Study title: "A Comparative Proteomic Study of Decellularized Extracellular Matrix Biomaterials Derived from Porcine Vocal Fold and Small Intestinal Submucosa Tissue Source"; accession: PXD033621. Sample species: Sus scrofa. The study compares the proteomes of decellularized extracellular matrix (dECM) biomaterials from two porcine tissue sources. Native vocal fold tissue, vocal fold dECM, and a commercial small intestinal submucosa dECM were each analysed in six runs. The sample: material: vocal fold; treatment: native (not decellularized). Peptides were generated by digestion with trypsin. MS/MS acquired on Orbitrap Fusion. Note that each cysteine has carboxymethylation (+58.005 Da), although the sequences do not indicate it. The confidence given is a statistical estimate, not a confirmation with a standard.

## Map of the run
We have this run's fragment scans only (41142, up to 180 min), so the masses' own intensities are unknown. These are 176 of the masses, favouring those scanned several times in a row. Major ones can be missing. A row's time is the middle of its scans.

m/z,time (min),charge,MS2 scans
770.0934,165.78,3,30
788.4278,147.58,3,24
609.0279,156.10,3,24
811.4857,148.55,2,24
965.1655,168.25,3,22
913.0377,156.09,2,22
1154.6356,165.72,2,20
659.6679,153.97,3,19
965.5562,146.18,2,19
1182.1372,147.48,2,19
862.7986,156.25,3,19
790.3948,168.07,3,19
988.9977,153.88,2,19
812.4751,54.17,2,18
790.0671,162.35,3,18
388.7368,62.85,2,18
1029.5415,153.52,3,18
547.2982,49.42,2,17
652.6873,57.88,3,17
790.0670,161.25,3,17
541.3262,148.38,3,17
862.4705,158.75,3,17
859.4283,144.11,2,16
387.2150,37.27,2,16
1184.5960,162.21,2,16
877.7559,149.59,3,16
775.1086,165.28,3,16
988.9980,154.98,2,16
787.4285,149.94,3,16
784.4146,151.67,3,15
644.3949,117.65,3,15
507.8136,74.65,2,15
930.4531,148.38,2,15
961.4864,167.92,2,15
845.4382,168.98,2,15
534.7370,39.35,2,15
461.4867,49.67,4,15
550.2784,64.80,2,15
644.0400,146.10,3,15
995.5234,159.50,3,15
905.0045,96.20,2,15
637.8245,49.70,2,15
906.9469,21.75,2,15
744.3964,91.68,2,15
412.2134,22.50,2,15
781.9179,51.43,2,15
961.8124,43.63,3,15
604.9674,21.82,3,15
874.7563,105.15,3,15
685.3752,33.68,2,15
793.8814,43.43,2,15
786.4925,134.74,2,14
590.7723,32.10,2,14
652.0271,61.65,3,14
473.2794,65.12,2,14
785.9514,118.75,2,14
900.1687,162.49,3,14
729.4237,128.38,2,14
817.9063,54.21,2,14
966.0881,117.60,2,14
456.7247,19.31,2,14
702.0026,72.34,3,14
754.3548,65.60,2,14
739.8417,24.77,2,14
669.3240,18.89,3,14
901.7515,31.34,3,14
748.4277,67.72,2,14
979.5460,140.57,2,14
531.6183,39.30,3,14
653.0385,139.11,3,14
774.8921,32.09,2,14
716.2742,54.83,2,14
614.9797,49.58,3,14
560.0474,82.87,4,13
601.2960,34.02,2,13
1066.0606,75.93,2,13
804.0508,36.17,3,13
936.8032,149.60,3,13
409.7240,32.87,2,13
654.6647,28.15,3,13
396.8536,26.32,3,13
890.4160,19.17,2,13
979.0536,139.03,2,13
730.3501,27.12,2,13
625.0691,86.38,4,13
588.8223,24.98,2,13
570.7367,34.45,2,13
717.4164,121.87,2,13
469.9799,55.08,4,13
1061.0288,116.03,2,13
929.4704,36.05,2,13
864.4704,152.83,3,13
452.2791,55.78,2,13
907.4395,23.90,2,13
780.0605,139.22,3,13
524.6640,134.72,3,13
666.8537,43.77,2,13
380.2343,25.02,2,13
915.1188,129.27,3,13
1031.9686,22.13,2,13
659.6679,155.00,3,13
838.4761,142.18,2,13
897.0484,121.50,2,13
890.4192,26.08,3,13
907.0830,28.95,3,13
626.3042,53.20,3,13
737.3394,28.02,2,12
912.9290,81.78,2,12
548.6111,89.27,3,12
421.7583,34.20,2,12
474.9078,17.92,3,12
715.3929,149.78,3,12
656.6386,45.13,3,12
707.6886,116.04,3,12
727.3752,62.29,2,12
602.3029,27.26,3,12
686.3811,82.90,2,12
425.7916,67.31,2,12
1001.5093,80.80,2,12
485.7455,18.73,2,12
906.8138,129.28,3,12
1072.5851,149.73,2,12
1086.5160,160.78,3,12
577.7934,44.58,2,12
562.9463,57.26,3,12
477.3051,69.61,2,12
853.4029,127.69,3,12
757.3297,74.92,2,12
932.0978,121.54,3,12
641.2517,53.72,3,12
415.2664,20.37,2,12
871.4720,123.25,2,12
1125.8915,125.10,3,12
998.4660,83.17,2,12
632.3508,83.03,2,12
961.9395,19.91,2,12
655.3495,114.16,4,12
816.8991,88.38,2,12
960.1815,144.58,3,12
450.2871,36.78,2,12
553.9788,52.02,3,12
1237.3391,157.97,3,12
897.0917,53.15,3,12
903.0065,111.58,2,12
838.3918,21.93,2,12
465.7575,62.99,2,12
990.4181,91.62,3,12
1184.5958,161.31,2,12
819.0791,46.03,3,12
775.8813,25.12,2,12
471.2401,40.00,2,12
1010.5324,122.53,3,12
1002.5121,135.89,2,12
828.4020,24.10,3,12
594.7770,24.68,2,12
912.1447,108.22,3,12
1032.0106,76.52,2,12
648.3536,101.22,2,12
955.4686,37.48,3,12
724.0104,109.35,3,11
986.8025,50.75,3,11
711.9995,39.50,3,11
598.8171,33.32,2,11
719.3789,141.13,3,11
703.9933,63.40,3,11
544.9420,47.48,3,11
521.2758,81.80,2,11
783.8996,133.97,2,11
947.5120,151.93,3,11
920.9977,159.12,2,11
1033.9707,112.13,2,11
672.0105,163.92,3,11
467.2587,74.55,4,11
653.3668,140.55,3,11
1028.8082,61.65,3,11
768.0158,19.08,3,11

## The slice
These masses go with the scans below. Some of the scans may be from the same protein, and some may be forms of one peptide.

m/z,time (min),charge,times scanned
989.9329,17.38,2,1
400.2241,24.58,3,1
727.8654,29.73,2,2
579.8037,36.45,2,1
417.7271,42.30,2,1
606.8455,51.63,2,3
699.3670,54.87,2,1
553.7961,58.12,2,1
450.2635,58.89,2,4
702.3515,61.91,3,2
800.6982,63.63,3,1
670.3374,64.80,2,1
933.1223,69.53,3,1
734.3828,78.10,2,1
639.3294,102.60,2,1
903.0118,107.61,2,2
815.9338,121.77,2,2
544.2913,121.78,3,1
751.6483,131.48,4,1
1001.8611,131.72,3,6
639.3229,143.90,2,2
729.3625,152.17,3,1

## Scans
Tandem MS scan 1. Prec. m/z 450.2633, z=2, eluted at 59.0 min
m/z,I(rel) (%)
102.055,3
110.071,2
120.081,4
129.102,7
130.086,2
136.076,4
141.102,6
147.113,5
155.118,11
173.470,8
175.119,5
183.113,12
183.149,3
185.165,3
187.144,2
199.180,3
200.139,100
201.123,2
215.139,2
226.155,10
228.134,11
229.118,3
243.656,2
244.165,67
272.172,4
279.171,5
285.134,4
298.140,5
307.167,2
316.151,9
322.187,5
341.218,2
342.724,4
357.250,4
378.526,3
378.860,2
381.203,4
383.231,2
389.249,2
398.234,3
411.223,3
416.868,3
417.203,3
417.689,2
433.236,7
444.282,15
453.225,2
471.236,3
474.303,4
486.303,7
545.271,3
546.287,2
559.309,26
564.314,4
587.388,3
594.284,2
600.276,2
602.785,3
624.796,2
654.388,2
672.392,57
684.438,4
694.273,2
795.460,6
Matched peaks: 147.113 -> y1 +K; 244.165 -> y2 +P; 357.250 -> y3 +L; 444.282 -> y4 +S; 559.309 -> y5 +D; 672.392 -> y6 +I; 228.134 -> b2 +NI; 341.218 -> b3 +I; 129.102 -> y1-H2O; 130.086 -> y1-NH3; 226.155 -> y2-H2O; 654.388 -> y6-H2O; 200.139 -> a2; 183.113 -> SL-H2O internal; 201.123 -> SL internal; 229.118 -> ID internal; 298.140 -> IDS-H2O internal; 316.151 -> IDS internal
Leading candidate: NIIDSLPK
Chance of being right: 99%

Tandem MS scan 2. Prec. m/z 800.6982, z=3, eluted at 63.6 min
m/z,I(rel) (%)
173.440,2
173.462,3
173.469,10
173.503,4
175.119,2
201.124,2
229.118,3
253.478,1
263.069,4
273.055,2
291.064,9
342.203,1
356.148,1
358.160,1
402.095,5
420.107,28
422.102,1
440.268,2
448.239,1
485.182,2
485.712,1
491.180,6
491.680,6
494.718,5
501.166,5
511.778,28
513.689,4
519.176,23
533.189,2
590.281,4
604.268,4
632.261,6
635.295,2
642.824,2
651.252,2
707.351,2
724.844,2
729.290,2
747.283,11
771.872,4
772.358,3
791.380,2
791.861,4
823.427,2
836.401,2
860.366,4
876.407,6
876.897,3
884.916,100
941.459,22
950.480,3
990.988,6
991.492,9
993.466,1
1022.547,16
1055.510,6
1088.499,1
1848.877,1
Matched peaks: 175.119 -> y1 +R; 440.268 -> y4 +PAP; 342.203 -> y6^2+ +SR; 1022.547 -> y9 +PQN; 511.778 -> y9^2+; 642.824 -> y11^2+ +FD; 707.351 -> y12^2+ +E; 771.872 -> y13^2+ +E; 836.401 -> y14^2+ +E; 884.916 -> y15^2+ +P; 941.459 -> y16^2+ +I; 990.988 -> y17^2+ +V; 1055.510 -> y18^2+ +E; 291.064 -> b2 +CE; 420.107 -> b3 +E; 519.176 -> b4 +V; 632.261 -> b5 +I; 876.407 -> y15-NH3^2+; 273.055 -> b2-H2O; 402.095 -> b3-H2O; 501.166 -> b4-H2O; 263.069 -> a2; 491.180 -> a4; 604.268 -> a5; 201.124 -> EV-CO internal; 229.118 -> EV internal; 356.148 -> PEE internal; 358.160 -> EEV internal; 747.283 -> PEEEFD internal; 991.492 -> y17^2+ isotope
Leading candidate: CEEVIPEEEFDPQNSRPAPR
Chance of being right: 99%

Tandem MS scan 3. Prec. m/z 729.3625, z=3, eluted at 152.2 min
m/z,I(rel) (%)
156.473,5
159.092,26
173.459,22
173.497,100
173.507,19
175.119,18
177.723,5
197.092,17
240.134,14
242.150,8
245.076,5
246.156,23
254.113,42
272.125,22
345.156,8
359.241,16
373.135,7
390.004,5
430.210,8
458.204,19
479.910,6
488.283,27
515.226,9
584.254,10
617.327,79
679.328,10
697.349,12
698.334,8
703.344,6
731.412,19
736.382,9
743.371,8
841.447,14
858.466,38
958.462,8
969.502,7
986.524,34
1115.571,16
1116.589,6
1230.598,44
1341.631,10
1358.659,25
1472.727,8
Matched peaks: 175.119 -> y1 +R; 246.156 -> y2 +A; 359.241 -> y3 +L; 488.283 -> y4 +E; 617.327 -> y5 +E; 858.466 -> y7 +QL; 986.524 -> y8 +Q; 1115.571 -> y9 +E; 1230.598 -> y10 +D; 1358.659 -> y11 +Q; 272.125 -> b3 +(ac)-ATG; 458.204 -> b4 +W; 515.226 -> b5 +G; 841.447 -> y7-NH3; 969.502 -> y8-NH3; 1341.631 -> y11-NH3; 197.092 -> b2-H2O; 254.113 -> b3-H2O; 430.210 -> a4; 242.150 -> LQ internal; 245.076 -> DE internal; 345.156 -> TGW internal; 373.135 -> QDE internal; 159.092 -> imm. W
Leading candidate: (ac)-ATGWGSLLQDEQQLEELAR
Chance of being right: 99%

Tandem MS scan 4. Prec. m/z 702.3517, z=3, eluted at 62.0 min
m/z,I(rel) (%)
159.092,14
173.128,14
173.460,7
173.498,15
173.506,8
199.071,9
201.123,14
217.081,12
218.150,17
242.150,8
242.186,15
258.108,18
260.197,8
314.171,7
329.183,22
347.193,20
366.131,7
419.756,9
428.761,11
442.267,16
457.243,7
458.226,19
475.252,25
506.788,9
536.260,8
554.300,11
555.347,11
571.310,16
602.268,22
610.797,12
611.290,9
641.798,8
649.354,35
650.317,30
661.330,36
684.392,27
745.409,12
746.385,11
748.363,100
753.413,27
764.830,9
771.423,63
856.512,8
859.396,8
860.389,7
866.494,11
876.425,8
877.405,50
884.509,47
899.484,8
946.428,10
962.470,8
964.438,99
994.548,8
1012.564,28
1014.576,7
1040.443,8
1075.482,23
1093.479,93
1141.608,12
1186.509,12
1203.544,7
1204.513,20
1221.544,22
Matched peaks: 218.150 -> y2 +AK; 347.193 -> y3 +E; 475.252 -> y4 +Q; 661.330 -> y5 +W; 748.363 -> y6 +S; 877.405 -> y7 +E; 964.438 -> y8 +S; 1093.479 -> y9 +E; 1221.544 -> y10 +Q; 242.186 -> b2 +LK; 442.267 -> b4 +AE; 555.347 -> b5 +L; 684.392 -> b6 +E; 771.423 -> b7 +S; 884.509 -> b8 +L; 1012.564 -> b9 +Q; 506.788 -> b9^2+; 1141.608 -> b10 +E; 571.310 -> b10^2+; 201.123 -> y2-NH3; 329.183 -> y3-H2O; 457.243 -> y4-H2O; 458.226 -> y4-NH3; 859.396 -> y7-H2O; 946.428 -> y8-H2O; 1204.513 -> y10-NH3; 602.268 -> y10-H2O^2+; 753.413 -> b7-H2O; 866.494 -> b8-H2O; 994.548 -> b9-H2O; 856.512 -> a8; 199.071 -> ES-H2O internal; 217.081 -> ES internal; 242.150 -> LQ internal; 258.108 -> QE internal; 314.171 -> AEL internal; 159.092 -> imm. W
Leading candidate: LKAELESLQESESWQEAK
Chance of being right: 99%

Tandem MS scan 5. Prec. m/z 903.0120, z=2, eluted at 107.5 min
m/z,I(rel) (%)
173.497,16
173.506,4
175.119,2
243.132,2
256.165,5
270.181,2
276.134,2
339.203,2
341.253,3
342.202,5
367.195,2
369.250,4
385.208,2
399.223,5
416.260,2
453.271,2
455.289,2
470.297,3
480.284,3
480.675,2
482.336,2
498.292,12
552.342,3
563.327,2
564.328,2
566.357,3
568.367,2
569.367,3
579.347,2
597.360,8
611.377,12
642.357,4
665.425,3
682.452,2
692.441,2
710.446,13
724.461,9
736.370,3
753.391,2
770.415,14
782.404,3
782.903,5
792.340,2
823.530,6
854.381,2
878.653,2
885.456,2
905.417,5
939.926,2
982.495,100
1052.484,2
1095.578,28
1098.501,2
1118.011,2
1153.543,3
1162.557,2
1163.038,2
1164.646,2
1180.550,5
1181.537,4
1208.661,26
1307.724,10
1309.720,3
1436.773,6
Matched peaks: 175.119 -> y1 +R; 416.260 -> y4 +AVA; 642.357 -> y6 +PE; 770.415 -> y7 +Q; 982.495 -> y9 +PD; 1095.578 -> y10 +L; 1208.661 -> y11 +L; 1307.724 -> y12 +V; 1436.773 -> y13 +E; 256.165 -> b3 +VGV; 369.250 -> b4 +L; 498.292 -> b5 +E; 597.360 -> b6 +V; 710.446 -> b7 +L; 823.530 -> b8 +L; 753.391 -> y7-NH3; 480.284 -> b5-H2O; 579.347 -> b6-H2O; 341.253 -> a4; 470.297 -> a5; 569.367 -> a6; 682.452 -> a7; 243.132 -> LE internal; 270.181 -> GVL internal; 342.202 -> VLE internal; 399.223 -> GVLE internal; 455.289 -> LEVL internal
Leading candidate: VGVLEVLLPDQPEAVAR
Chance of being right: 99%

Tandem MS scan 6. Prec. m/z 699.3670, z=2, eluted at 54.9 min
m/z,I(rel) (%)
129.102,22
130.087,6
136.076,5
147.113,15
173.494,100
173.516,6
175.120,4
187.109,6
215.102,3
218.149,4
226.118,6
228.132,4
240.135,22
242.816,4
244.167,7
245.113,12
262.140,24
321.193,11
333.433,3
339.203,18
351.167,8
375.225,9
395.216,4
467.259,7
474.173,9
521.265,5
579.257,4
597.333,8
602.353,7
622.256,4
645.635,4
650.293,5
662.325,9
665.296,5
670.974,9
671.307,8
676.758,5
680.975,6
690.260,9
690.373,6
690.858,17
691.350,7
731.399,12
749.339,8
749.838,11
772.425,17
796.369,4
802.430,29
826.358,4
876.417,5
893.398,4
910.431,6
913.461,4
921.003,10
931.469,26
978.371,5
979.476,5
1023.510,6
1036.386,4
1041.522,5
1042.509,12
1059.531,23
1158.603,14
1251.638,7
Matched peaks: 147.113 -> y1 +K; 262.140 -> y2 +D; 375.225 -> y3 +L; 602.353 -> y5 +NL; 731.399 -> y6 +E; 802.430 -> y7 +A; 931.469 -> y8 +E; 1059.531 -> y9 +Q; 1158.603 -> y10 +V; 240.135 -> b2 +(pyro)-QK; 339.203 -> b3 +V; 467.259 -> b4 +Q; 910.431 -> b8; 1023.510 -> b9 +L; 1251.638 -> b11 +LD; 129.102 -> y1-H2O; 130.087 -> y1-NH3; 245.113 -> y2-NH3; 913.461 -> y8-H2O; 1041.522 -> y9-H2O; 1042.509 -> y9-NH3; 521.265 -> y9-H2O^2+; 321.193 -> b3-H2O; 893.398 -> b8-NH3; 690.373 -> p-H2O^2+; 690.858 -> p-NH3^2+; 228.132 -> VQ internal
Leading candidate: (pyro)-QKVQEAENLLDK
Chance of being right: 99%

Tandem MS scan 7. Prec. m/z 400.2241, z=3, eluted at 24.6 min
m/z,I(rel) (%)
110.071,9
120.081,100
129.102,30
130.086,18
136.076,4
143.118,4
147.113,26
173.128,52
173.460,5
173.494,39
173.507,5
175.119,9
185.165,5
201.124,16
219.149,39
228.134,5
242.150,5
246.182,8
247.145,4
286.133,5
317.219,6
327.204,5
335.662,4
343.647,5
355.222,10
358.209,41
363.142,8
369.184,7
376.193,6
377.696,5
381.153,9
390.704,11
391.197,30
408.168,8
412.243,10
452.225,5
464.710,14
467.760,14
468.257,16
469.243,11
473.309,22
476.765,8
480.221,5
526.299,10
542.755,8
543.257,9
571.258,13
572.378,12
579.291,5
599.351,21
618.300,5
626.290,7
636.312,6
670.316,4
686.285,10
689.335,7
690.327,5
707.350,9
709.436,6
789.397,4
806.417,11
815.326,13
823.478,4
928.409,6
Matched peaks: 147.113 -> y1 +K; 246.182 -> y2 +V; 317.219 -> y3 +A; 473.309 -> y5 +GV; 572.378 -> y6 +V; 709.436 -> y7 +H; 355.222 -> y7^2+; 823.478 -> y8 +N; 412.243 -> y8^2+; 476.765 -> y9^2+ +E; 526.299 -> y10^2+ +V; 247.145 -> b2 +FV; 129.102 -> y1-H2O; 130.086 -> y1-NH3; 467.760 -> y9-H2O^2+; 219.149 -> a2; 228.134 -> GVA internal; 327.204 -> VGVA internal; 363.142 -> ENH-H2O internal; 381.153 -> ENH internal; 480.221 -> VENH internal; 110.071 -> imm. H; 120.081 -> imm. F; 468.257 -> y9-H2O^2+ isotope
Leading candidate: FVENHVGVAVK
Chance of being right: 99%

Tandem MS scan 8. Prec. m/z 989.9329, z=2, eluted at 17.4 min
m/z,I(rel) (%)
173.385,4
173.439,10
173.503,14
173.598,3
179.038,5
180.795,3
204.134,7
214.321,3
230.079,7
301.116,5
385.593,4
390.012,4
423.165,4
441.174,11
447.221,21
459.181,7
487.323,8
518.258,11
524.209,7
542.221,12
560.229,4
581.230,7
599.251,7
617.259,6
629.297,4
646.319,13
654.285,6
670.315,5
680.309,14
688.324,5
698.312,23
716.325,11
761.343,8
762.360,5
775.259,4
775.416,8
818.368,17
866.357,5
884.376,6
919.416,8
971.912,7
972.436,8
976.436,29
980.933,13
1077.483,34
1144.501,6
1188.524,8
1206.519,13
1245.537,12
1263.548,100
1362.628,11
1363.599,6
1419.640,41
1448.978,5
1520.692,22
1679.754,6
Matched peaks: 204.134 -> y2 +GK; 447.221 -> y5 +GGE; 518.258 -> y6 +A; 646.319 -> y7 +Q; 761.343 -> y8 +D; 818.368 -> y9 +G; 919.416 -> y10 +T; 976.436 -> y11 +G; 1077.483 -> y12 +T; 1206.519 -> y13 +E; 1263.548 -> y14 +G; 1362.628 -> y15 +V; 1419.640 -> y16 +G; 1520.692 -> y17 +T; 230.079 -> b3 +GGD; 301.116 -> b4 +A; 459.181 -> b6 +GT; 560.229 -> b7 +T; 617.259 -> b8 +G; 716.325 -> b9 +V; 629.297 -> y7-NH3; 1188.524 -> y13-H2O; 1245.537 -> y14-H2O; 441.174 -> b6-H2O; 542.221 -> b7-H2O; 599.251 -> b8-H2O; 698.312 -> b9-H2O; 884.376 -> b11-H2O; 688.324 -> a9; 980.933 -> p-H2O^2+
Leading candidate: GGDAGTTGVGETGTGDQAGGEGK
Chance of being right: 99%

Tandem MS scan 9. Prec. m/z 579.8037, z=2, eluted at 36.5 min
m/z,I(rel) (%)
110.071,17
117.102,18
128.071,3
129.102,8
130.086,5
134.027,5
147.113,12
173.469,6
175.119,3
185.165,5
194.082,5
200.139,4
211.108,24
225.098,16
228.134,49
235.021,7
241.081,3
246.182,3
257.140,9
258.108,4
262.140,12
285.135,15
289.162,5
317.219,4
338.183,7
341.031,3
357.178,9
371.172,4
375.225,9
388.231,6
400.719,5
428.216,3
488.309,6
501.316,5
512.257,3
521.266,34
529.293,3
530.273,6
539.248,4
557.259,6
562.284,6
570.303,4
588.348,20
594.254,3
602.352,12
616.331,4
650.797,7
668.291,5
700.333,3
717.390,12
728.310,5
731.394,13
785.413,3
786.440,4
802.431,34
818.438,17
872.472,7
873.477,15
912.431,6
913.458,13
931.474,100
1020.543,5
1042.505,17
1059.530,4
Relative to scan 6, this peptide measures about 239.13 Da lighter. Recurring here: scan 6's y1, y2, y3, y5, y6, y7, y8 and y9. Shifted by that mass: that scan's b4 to 228.134 (b2 here).
Matched peaks: 147.113 -> y1 +K; 262.140 -> y2 +D; 375.225 -> y3 +L; 488.309 -> y4 +L; 602.352 -> y5 +N; 731.394 -> y6 +E; 802.431 -> y7 +A; 931.474 -> y8 +E; 1059.530 -> y9 +Q; 530.273 -> y9^2+; 228.134 -> b2 +VQ; 357.178 -> b3 +E; 428.216 -> b4 +A; 557.259 -> b5 +E; 129.102 -> y1-H2O; 130.086 -> y1-NH3; 913.458 -> y8-H2O; 1042.505 -> y9-NH3; 521.266 -> y9-H2O^2+; 211.108 -> b2-NH3; 539.248 -> b5-H2O; 200.139 -> a2; 258.108 -> QE internal
Leading candidate: VQEAENLLDK
Chance of being right: 99%

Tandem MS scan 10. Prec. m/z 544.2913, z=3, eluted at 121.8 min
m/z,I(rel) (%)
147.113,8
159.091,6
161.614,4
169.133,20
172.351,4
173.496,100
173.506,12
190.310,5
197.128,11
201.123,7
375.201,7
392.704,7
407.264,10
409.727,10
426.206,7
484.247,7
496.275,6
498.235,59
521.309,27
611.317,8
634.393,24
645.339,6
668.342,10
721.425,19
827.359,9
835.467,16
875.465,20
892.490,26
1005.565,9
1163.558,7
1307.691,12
Matched peaks: 147.113 -> y1 +K; 407.264 -> y3 +FL; 521.309 -> y4 +N; 634.393 -> y5 +L; 721.425 -> y6 +S; 835.467 -> y7 +N; 892.490 -> y8 +G; 1005.565 -> y9 +L; 409.727 -> y7-NH3^2+; 875.465 -> y8-NH3; 375.201 -> LNF internal; 498.235 -> PVWD internal; 611.317 -> PVWDL internal; 668.342 -> PVWDLG internal; 159.091 -> imm. W
Leading candidate: GAPVWDLGNSLNFLK
Chance of being right: 99%

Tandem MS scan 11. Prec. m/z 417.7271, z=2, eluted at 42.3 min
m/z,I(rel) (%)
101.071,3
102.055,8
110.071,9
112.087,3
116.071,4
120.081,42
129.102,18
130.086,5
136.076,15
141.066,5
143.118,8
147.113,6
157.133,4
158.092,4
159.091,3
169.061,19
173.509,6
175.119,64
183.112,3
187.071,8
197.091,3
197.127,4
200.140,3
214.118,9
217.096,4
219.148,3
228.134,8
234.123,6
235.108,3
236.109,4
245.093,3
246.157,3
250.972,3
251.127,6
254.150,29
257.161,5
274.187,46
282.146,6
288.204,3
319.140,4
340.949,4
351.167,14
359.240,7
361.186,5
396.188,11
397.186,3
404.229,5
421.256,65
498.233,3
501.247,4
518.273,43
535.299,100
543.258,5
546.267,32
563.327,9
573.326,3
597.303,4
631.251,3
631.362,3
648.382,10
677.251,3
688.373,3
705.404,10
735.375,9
Matched peaks: 175.119 -> y1 +R; 274.187 -> y2 +V; 421.256 -> y3 +F; 535.299 -> y4 +N; 648.382 -> y5 +I; 705.404 -> y6 +G; 187.071 -> b2 +EG; 158.092 -> y1-NH3; 257.161 -> y2-NH3; 404.229 -> y3-NH3; 518.273 -> y4-NH3; 631.362 -> y5-NH3; 688.373 -> y6-NH3; 169.061 -> b2-H2O; 282.146 -> b3-H2O; 396.188 -> b4-H2O; 543.258 -> b5-H2O; 102.055 -> a1; 200.140 -> IN-CO internal; 228.134 -> IN internal; 361.186 -> NFV internal; 112.087 -> imm. R-NH3; 120.081 -> imm. F
Leading candidate: EGINFVR
Chance of being right: 99%

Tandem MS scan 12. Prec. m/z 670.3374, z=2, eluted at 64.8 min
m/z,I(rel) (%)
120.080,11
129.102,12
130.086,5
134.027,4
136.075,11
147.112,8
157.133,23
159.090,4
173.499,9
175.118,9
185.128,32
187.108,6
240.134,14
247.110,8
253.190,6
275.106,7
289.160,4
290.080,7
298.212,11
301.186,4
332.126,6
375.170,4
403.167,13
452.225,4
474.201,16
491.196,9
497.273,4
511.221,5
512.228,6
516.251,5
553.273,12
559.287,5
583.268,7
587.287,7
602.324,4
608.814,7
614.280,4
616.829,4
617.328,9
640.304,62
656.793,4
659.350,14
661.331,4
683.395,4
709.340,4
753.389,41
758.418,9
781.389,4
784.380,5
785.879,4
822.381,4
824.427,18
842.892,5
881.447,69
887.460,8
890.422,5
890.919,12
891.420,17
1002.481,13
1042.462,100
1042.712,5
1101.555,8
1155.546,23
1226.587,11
Matched peaks: 175.118 -> y1 +R; 289.160 -> y2 +N; 452.225 -> y3 +Y; 553.273 -> y4 +T; 640.304 -> y5 +S; 753.389 -> y6 +I; 824.427 -> y7 +A; 881.447 -> y8 +G; 1042.462 -> y9 +C; 1155.546 -> y10 +I; 1226.587 -> y11 +A; 185.128 -> b2 +IA; 298.212 -> b3 +I; 516.251 -> b5 +CG; 587.287 -> b6 +A; 157.133 -> a2; 559.287 -> a6; 661.331 -> p-H2O^2+; 247.110 -> IC-CO internal; 275.106 -> IC internal; 290.080 -> CGA internal; 332.126 -> ICG internal; 403.167 -> AICG internal; 136.075 -> imm. Y
Leading candidate: IAICGAISTYNR
Chance of being right: 99%

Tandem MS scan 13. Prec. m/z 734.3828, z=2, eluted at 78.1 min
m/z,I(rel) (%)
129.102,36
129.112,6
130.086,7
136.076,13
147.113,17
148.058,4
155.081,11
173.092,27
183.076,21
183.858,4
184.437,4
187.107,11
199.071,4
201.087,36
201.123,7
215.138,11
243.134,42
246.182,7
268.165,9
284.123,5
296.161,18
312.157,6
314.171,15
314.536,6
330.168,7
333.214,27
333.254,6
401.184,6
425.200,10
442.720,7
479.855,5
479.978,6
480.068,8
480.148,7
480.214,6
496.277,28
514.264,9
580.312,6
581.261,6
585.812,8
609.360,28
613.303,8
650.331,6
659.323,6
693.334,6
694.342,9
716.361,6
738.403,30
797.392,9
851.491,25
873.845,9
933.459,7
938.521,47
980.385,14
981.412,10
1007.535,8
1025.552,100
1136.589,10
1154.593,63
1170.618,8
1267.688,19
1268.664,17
Matched peaks: 147.113 -> y1 +K; 246.182 -> y2 +V; 333.214 -> y3 +S; 496.277 -> y4 +Y; 609.360 -> y5 +L; 738.403 -> y6 +E; 851.491 -> y7 +L; 938.521 -> y8 +S; 1025.552 -> y9 +S; 1154.593 -> y10 +E; 1267.688 -> y11 +L; 201.087 -> b2 +EA; 314.171 -> b3 +L; 129.102 -> y1-H2O; 130.086 -> y1-NH3; 1007.535 -> y9-H2O; 1136.589 -> y10-H2O; 183.076 -> b2-H2O; 296.161 -> b3-H2O; 425.200 -> b4-H2O; 173.092 -> a2; 187.107 -> SV internal; 201.123 -> SL internal; 215.138 -> LE-CO internal; 243.134 -> LE internal; 312.157 -> LES-H2O internal; 330.168 -> LES internal; 136.076 -> imm. Y
Leading candidate: EALESSLELYSVK
Chance of being right: 99%

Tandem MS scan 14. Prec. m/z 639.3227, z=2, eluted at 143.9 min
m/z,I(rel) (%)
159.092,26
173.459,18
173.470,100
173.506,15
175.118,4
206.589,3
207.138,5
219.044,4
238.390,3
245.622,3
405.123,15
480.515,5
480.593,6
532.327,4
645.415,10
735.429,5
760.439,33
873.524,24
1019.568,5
Matched peaks: 175.118 -> y1 +R; 532.327 -> y4 +MIL; 645.415 -> y5 +L; 760.439 -> y6 +D; 873.524 -> y7 +L; 219.044 -> b2 +CG; 405.123 -> b3 +W; 159.092 -> imm. W
Leading candidate: CGWLDLMILR
Chance of being right: 99%

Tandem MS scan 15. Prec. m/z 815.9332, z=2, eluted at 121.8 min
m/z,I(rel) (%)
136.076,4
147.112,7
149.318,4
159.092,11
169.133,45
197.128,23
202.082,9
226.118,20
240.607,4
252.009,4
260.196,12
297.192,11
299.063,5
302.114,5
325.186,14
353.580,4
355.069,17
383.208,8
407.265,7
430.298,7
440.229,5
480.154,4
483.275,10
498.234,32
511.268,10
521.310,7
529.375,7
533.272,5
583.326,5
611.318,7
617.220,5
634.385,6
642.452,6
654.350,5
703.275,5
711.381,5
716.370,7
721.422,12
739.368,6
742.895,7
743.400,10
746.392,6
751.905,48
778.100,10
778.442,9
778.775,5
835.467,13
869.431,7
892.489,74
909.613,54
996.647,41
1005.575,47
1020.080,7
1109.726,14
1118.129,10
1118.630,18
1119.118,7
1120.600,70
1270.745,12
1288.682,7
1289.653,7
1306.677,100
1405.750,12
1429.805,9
The same neutral mass as scan 10, in a different charge state and at about the same time. Recurring here: that scan's y1, y3, y4, y5, y6, y7, y8 and y9.
Matched peaks: 147.112 -> y1 +K; 260.196 -> y2 +L; 407.265 -> y3 +F; 521.310 -> y4 +N; 634.385 -> y5 +L; 721.422 -> y6 +S; 835.467 -> y7 +N; 892.489 -> y8 +G; 1005.575 -> y9 +L; 1120.600 -> y10 +D; 1306.677 -> y11 +W; 1405.750 -> y12 +V; 751.905 -> y13^2+ +P; 226.118 -> b3 +GAP; 325.186 -> b4 +V; 511.268 -> b5 +W; 739.368 -> b7 +DL; 1288.682 -> y11-H2O; 1289.653 -> y11-NH3; 742.895 -> y13-H2O^2+; 743.400 -> y13-NH3^2+; 297.192 -> a4; 483.275 -> a5; 711.381 -> a7; 169.133 -> PV-CO internal; 197.128 -> PV internal; 202.082 -> NS internal; 302.114 -> WD internal; 383.208 -> PVW internal; 498.234 -> PVWD internal; 611.318 -> PVWDL internal; 159.092 -> imm. W
Leading candidate: GAPVWDLGNSLNFLK
Chance of being right: 99%

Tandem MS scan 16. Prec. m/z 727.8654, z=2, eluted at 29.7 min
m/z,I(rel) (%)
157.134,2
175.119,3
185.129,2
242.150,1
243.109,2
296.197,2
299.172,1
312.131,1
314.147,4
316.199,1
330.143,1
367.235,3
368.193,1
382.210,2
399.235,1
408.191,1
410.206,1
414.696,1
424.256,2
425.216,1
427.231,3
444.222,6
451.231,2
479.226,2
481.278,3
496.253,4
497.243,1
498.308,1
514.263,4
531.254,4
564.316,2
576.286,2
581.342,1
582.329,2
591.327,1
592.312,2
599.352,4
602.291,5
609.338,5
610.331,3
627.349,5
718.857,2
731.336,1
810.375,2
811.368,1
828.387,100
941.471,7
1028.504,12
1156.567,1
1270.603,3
Matched peaks: 175.119 -> y1 +R; 444.222 -> y4 +PGD; 531.254 -> y5 +S; 602.291 -> y6 +A; 731.336 -> y7 +E; 828.387 -> y8 +P; 414.696 -> y8^2+; 941.471 -> y9 +I; 1028.504 -> y10 +S; 1156.567 -> y11 +Q; 1270.603 -> y13 +GG; 185.129 -> b2 +LA; 242.150 -> b3 +G; 299.172 -> b4 +G; 427.231 -> b5 +Q; 514.263 -> b6 +S; 627.349 -> b7 +I; 330.143 -> y3-NH3; 810.375 -> y8-H2O; 811.368 -> y8-NH3; 410.206 -> b5-NH3; 496.253 -> b6-H2O; 609.338 -> b7-H2O; 157.134 -> a2; 399.235 -> a5; 599.352 -> a7; 718.857 -> p-H2O^2+; 243.109 -> GGQ internal; 314.147 -> AGGQ internal
Leading candidate: LAGGQSIPEASPGDR
Chance of being right: 99%

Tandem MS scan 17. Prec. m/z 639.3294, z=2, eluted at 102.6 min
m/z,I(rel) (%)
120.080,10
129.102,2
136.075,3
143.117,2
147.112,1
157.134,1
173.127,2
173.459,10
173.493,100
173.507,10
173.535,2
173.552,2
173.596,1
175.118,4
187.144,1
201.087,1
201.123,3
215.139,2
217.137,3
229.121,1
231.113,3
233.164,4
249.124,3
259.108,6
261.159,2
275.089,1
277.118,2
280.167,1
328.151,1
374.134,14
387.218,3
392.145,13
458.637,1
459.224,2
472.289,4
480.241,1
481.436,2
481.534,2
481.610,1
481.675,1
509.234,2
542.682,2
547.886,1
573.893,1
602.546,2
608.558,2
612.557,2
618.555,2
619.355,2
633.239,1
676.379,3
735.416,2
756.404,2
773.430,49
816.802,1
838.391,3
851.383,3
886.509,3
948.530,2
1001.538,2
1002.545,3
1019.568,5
Matched peaks: 175.118 -> y1 +R; 472.289 -> y4 +PTV; 619.355 -> y5 +F; 676.379 -> y6 +G; 773.430 -> y7 +P; 387.218 -> y7^2+; 886.509 -> y8 +I; 1001.538 -> y9 +D; 277.118 -> b2 +EF; 392.145 -> b3 +D; 756.404 -> y7-NH3; 259.108 -> b2-H2O; 374.134 -> b3-H2O; 249.124 -> a2; 120.080 -> imm. F
Leading candidate: EFDIPGFPTVR
Chance of being right: 99%

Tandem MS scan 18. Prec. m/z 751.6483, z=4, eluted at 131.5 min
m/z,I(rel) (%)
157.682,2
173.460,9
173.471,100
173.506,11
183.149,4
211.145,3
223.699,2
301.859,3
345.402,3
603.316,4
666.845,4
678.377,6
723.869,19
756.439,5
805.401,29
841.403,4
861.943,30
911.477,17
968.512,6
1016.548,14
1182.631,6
Matched peaks: 666.845 -> y11^2+; 723.869 -> y12^2+ +N; 805.401 -> y13^2+ +Y; 861.943 -> y14^2+ +L; 911.477 -> y15^2+ +V; 1016.548 -> y17^2+ +PL; 756.439 -> b7; 183.149 -> PL-CO internal; 211.145 -> PL internal
Leading candidate: FDLGPLLSEPLVLYNQNLSNRPSFNR
Chance of being right: 90%

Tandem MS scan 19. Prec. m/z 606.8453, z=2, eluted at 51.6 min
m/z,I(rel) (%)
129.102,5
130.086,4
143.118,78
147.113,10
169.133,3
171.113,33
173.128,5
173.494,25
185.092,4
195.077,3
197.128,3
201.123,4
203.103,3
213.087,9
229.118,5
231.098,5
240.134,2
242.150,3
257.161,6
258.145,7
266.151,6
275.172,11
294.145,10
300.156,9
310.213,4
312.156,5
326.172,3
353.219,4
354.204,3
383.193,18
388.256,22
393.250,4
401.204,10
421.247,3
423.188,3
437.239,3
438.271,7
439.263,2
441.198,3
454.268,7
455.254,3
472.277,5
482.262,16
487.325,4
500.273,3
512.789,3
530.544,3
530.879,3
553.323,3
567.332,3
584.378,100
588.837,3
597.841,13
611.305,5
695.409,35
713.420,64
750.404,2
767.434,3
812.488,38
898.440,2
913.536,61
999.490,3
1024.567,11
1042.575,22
Matched peaks: 147.113 -> y1 +K; 275.172 -> y2 +Q; 388.256 -> y3 +L; 487.325 -> y4 +V; 584.378 -> y5 +P; 713.420 -> y6 +E; 812.488 -> y7 +V; 913.536 -> y8 +T; 1042.575 -> y9 +E; 171.113 -> b2 +GL; 300.156 -> b3 +E; 401.204 -> b4 +T; 500.273 -> b5 +V; 129.102 -> y1-H2O; 130.086 -> y1-NH3; 257.161 -> y2-H2O; 258.145 -> y2-NH3; 695.409 -> y6-H2O; 1024.567 -> y9-H2O; 512.789 -> y9-H2O^2+; 383.193 -> b4-H2O; 482.262 -> b5-H2O; 611.305 -> b6-H2O; 143.118 -> a2; 472.277 -> a5; 597.841 -> p-H2O^2+; 169.133 -> PV-CO internal; 173.128 -> TV-CO internal; 197.128 -> PV internal; 201.123 -> TV internal; 203.103 -> ET-CO internal; 213.087 -> ET-H2O internal; 229.118 -> VE internal; 231.098 -> ET internal; 242.150 -> LQ internal; 310.213 -> PVL internal; 326.172 -> VEP internal; 438.271 -> PVLQ internal
Leading candidate: GLETVEPVLQK
Chance of being right: 99%

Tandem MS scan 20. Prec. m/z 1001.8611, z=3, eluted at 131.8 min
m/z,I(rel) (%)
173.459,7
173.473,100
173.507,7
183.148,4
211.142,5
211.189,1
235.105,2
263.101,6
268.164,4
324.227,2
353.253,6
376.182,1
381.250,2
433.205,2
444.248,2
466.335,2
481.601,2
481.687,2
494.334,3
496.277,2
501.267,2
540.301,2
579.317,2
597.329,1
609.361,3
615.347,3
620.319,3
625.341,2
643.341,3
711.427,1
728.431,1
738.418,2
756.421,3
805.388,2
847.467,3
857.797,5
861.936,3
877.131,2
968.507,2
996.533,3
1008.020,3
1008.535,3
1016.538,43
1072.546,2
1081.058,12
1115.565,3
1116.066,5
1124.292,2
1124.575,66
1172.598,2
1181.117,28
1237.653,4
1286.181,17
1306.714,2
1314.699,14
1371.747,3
Same neutral mass as scan 18, in a different charge state and at about the same time. Shared peaks include that scan's y13^2+, y14^2+ and y17^2+.
Matched peaks: 620.319 -> y5; 805.388 -> y13^2+; 861.936 -> y14^2+ +L; 1016.538 -> y17^2+ +PLV; 1081.058 -> y18^2+ +E; 1124.575 -> y19^2+ +S; 1181.117 -> y20^2+ +L; 1237.653 -> y21^2+ +L; 1286.181 -> y22^2+ +P; 1314.699 -> y23^2+ +G; 263.101 -> b2 +FD; 376.182 -> b3 +L; 433.205 -> b4 +G; 643.341 -> b6 +PL; 756.421 -> b7 +L; 1072.546 -> y9-H2O; 1008.020 -> y17-NH3^2+; 1115.565 -> y19-H2O^2+; 1116.066 -> y19-NH3^2+; 1172.598 -> y20-NH3^2+; 625.341 -> b6-H2O; 738.418 -> b7-H2O; 235.105 -> a2; 615.347 -> a6; 728.431 -> a7; 183.148 -> PL-CO internal; 211.142 -> PL internal; 268.164 -> LGP internal; 324.227 -> PLL internal; 381.250 -> LGPL internal; 540.301 -> PLLSE internal
Leading candidate: FDLGPLLSEPLVLYNQNLSNRPSFNR
Chance of being right: 90%

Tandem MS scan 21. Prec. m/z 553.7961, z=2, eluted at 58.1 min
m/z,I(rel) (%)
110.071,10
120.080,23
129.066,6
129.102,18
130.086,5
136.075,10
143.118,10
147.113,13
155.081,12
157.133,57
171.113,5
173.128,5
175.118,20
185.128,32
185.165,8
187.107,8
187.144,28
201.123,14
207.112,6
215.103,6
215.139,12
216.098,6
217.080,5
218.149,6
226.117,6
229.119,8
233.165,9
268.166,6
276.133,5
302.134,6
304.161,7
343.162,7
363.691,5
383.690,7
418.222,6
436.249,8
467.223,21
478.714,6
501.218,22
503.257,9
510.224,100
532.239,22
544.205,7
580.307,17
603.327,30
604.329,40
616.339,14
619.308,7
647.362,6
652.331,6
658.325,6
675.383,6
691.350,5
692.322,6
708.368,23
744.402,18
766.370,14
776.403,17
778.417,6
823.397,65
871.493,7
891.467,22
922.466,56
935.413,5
Matched peaks: 175.118 -> y1 +R; 304.161 -> y2 +E; 467.223 -> y3 +Y; 580.307 -> y4 +L; 708.368 -> y5 +Q; 823.397 -> y6 +D; 922.466 -> y7 +V; 185.128 -> b2 +AL; 691.350 -> y5-NH3; 157.133 -> a2; 343.162 -> VDQ internal; 136.075 -> imm. Y
Leading candidate: ALVDQLYER
Chance of being right: 99%

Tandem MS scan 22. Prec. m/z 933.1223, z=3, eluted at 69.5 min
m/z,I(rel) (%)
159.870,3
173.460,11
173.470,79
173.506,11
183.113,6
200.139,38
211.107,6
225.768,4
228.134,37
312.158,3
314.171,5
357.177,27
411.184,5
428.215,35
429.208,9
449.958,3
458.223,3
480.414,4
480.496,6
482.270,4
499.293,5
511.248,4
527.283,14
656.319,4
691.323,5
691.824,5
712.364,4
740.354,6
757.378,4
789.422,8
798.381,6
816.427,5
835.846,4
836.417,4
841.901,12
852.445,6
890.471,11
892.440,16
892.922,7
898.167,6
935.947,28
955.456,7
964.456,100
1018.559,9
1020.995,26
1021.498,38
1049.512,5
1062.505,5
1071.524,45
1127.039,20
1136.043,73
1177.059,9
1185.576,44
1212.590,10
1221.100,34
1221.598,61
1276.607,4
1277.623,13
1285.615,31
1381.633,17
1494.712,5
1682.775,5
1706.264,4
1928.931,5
Matched peaks: 789.422 -> y7; 890.471 -> y8 +T; 1018.559 -> y9 +K; 1381.633 -> y12 +CSD; 691.323 -> y12^2+; 1494.712 -> y13 +I; 798.381 -> y14^2+ +T; 1682.775 -> y15 +S; 841.901 -> y15^2+; 892.440 -> y16^2+ +T; 935.947 -> y17^2+ +S; 964.456 -> y18^2+ +G; 1020.995 -> y19^2+ +L; 1071.524 -> y20^2+ +T; 1136.043 -> y21^2+ +E; 1185.576 -> y22^2+ +V; 1221.100 -> y23^2+ +A; 1285.615 -> y24^2+ +E; 228.134 -> b2 +NL; 357.177 -> b3 +E; 428.215 -> b4 +A; 527.283 -> b5 +V; 656.319 -> b6 +E; 757.378 -> b7 +T; 955.456 -> y18-H2O^2+; 1062.505 -> y20-H2O^2+; 1127.039 -> y21-H2O^2+; 1177.059 -> y22-NH3^2+; 1212.590 -> y23-NH3^2+; 1276.607 -> y24-H2O^2+; 211.107 -> b2-NH3; 411.184 -> b4-NH3; 740.354 -> b7-NH3; 852.445 -> b8-H2O; 200.139 -> a2; 314.171 -> LEA internal; 691.824 -> y12^2+ isotope; 1021.498 -> y19^2+ isotope; 1221.598 -> y23^2+ isotope
Leading candidate: NLEAVETLGSTSTICSDKTGTLTQNR
Chance of being right: 99%

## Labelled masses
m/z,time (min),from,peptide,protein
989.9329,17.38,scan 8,GGDAGTTGVGETGTGDQAGGEGK,MYOZ1
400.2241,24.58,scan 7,FVENHVGVAVK,ADSS1
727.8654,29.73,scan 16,LAGGQSIPEASPGDR,LTBP2
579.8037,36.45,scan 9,VQEAENLLDK,BPIFA2
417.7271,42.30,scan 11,EGINFVR,Cytidine monophosphate-N-acetylneuraminic acid hydroxylase (A0A4X1VGH1)
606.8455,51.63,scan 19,GLETVEPVLQK,BPIFA2
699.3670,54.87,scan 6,(pyro)-QKVQEAENLLDK,BPIFA2
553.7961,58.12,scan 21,ALVDQLYER,MCCC2
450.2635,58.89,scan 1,NIIDSLPK,a variant or close relative of BPIFA2
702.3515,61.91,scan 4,LKAELESLQESESWQEAK,BPIFA2
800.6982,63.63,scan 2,CEEVIPEEEFDPQNSRPAPR,LTBP2
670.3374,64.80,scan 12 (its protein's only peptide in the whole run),IAICGAISTYNR,PTGR1 (rests on one peptide)
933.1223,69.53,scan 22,NLEAVETLGSTSTICSDKTGTLTQNR,ATP1A1 (or a close relative)
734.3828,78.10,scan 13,EALESSLELYSVK,Ig-like domain-containing protein (A0A5G2QM05)
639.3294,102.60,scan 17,EFDIPGFPTVR,Sulfhydryl oxidase (A0A8D0YZU2)
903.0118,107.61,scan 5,VGVLEVLLPDQPEAVAR,GSS
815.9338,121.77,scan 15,GAPVWDLGNSLNFLK,Sulfhydryl oxidase (A0A8D0YZU2)
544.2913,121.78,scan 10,GAPVWDLGNSLNFLK,Sulfhydryl oxidase (A0A8D0YZU2)
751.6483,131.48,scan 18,FDLGPLLSEPLVLYNQNLSNRPSFNR,MYOZ1
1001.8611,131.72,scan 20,FDLGPLLSEPLVLYNQNLSNRPSFNR,MYOZ1
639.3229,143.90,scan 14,CGWLDLMILR,ADSS1
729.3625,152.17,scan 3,(ac)-ATGWGSLLQDEQQLEELAR,GSS

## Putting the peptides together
- Scans 1, 4, 6, 9 and 19: 5 peptides of BPI fold containing family A member 2 (BPIFA2, A0A8D2A281) or of its close relatives.
- Scans 2 and 16: 2 peptides of Latent-transforming growth factor beta-binding protein 2 (LTBP2, A0A8D0YVI7). These scans cover residues 213-232 and 1383-1397 of its 1814 residues.
- Scans 3 and 5: 2 peptides of Glutathione synthetase (GSS, A0A8D1Z3Q1). These scans cover residues 2-20 and 314-330 of its 474 residues.
- Scans 7 and 14: 2 peptides of Adenylosuccinate synthetase isozyme 1 (ADSS1, A4Z6H0). These scans cover residues 339-348 and 432-442 of its 457 residues.
- Scans 8, 18 and 20: 2 peptides of Myozenin-1 (MYOZ1, Q4PS85). These scans cover residues 153-175 and 244-269 of its 298 residues.
- Scans 10, 15 and 17: 2 peptides of Sulfhydryl oxidase (A0A8D0YZU2). These scans cover residues 244-254 and 650-664 of its 874 residues.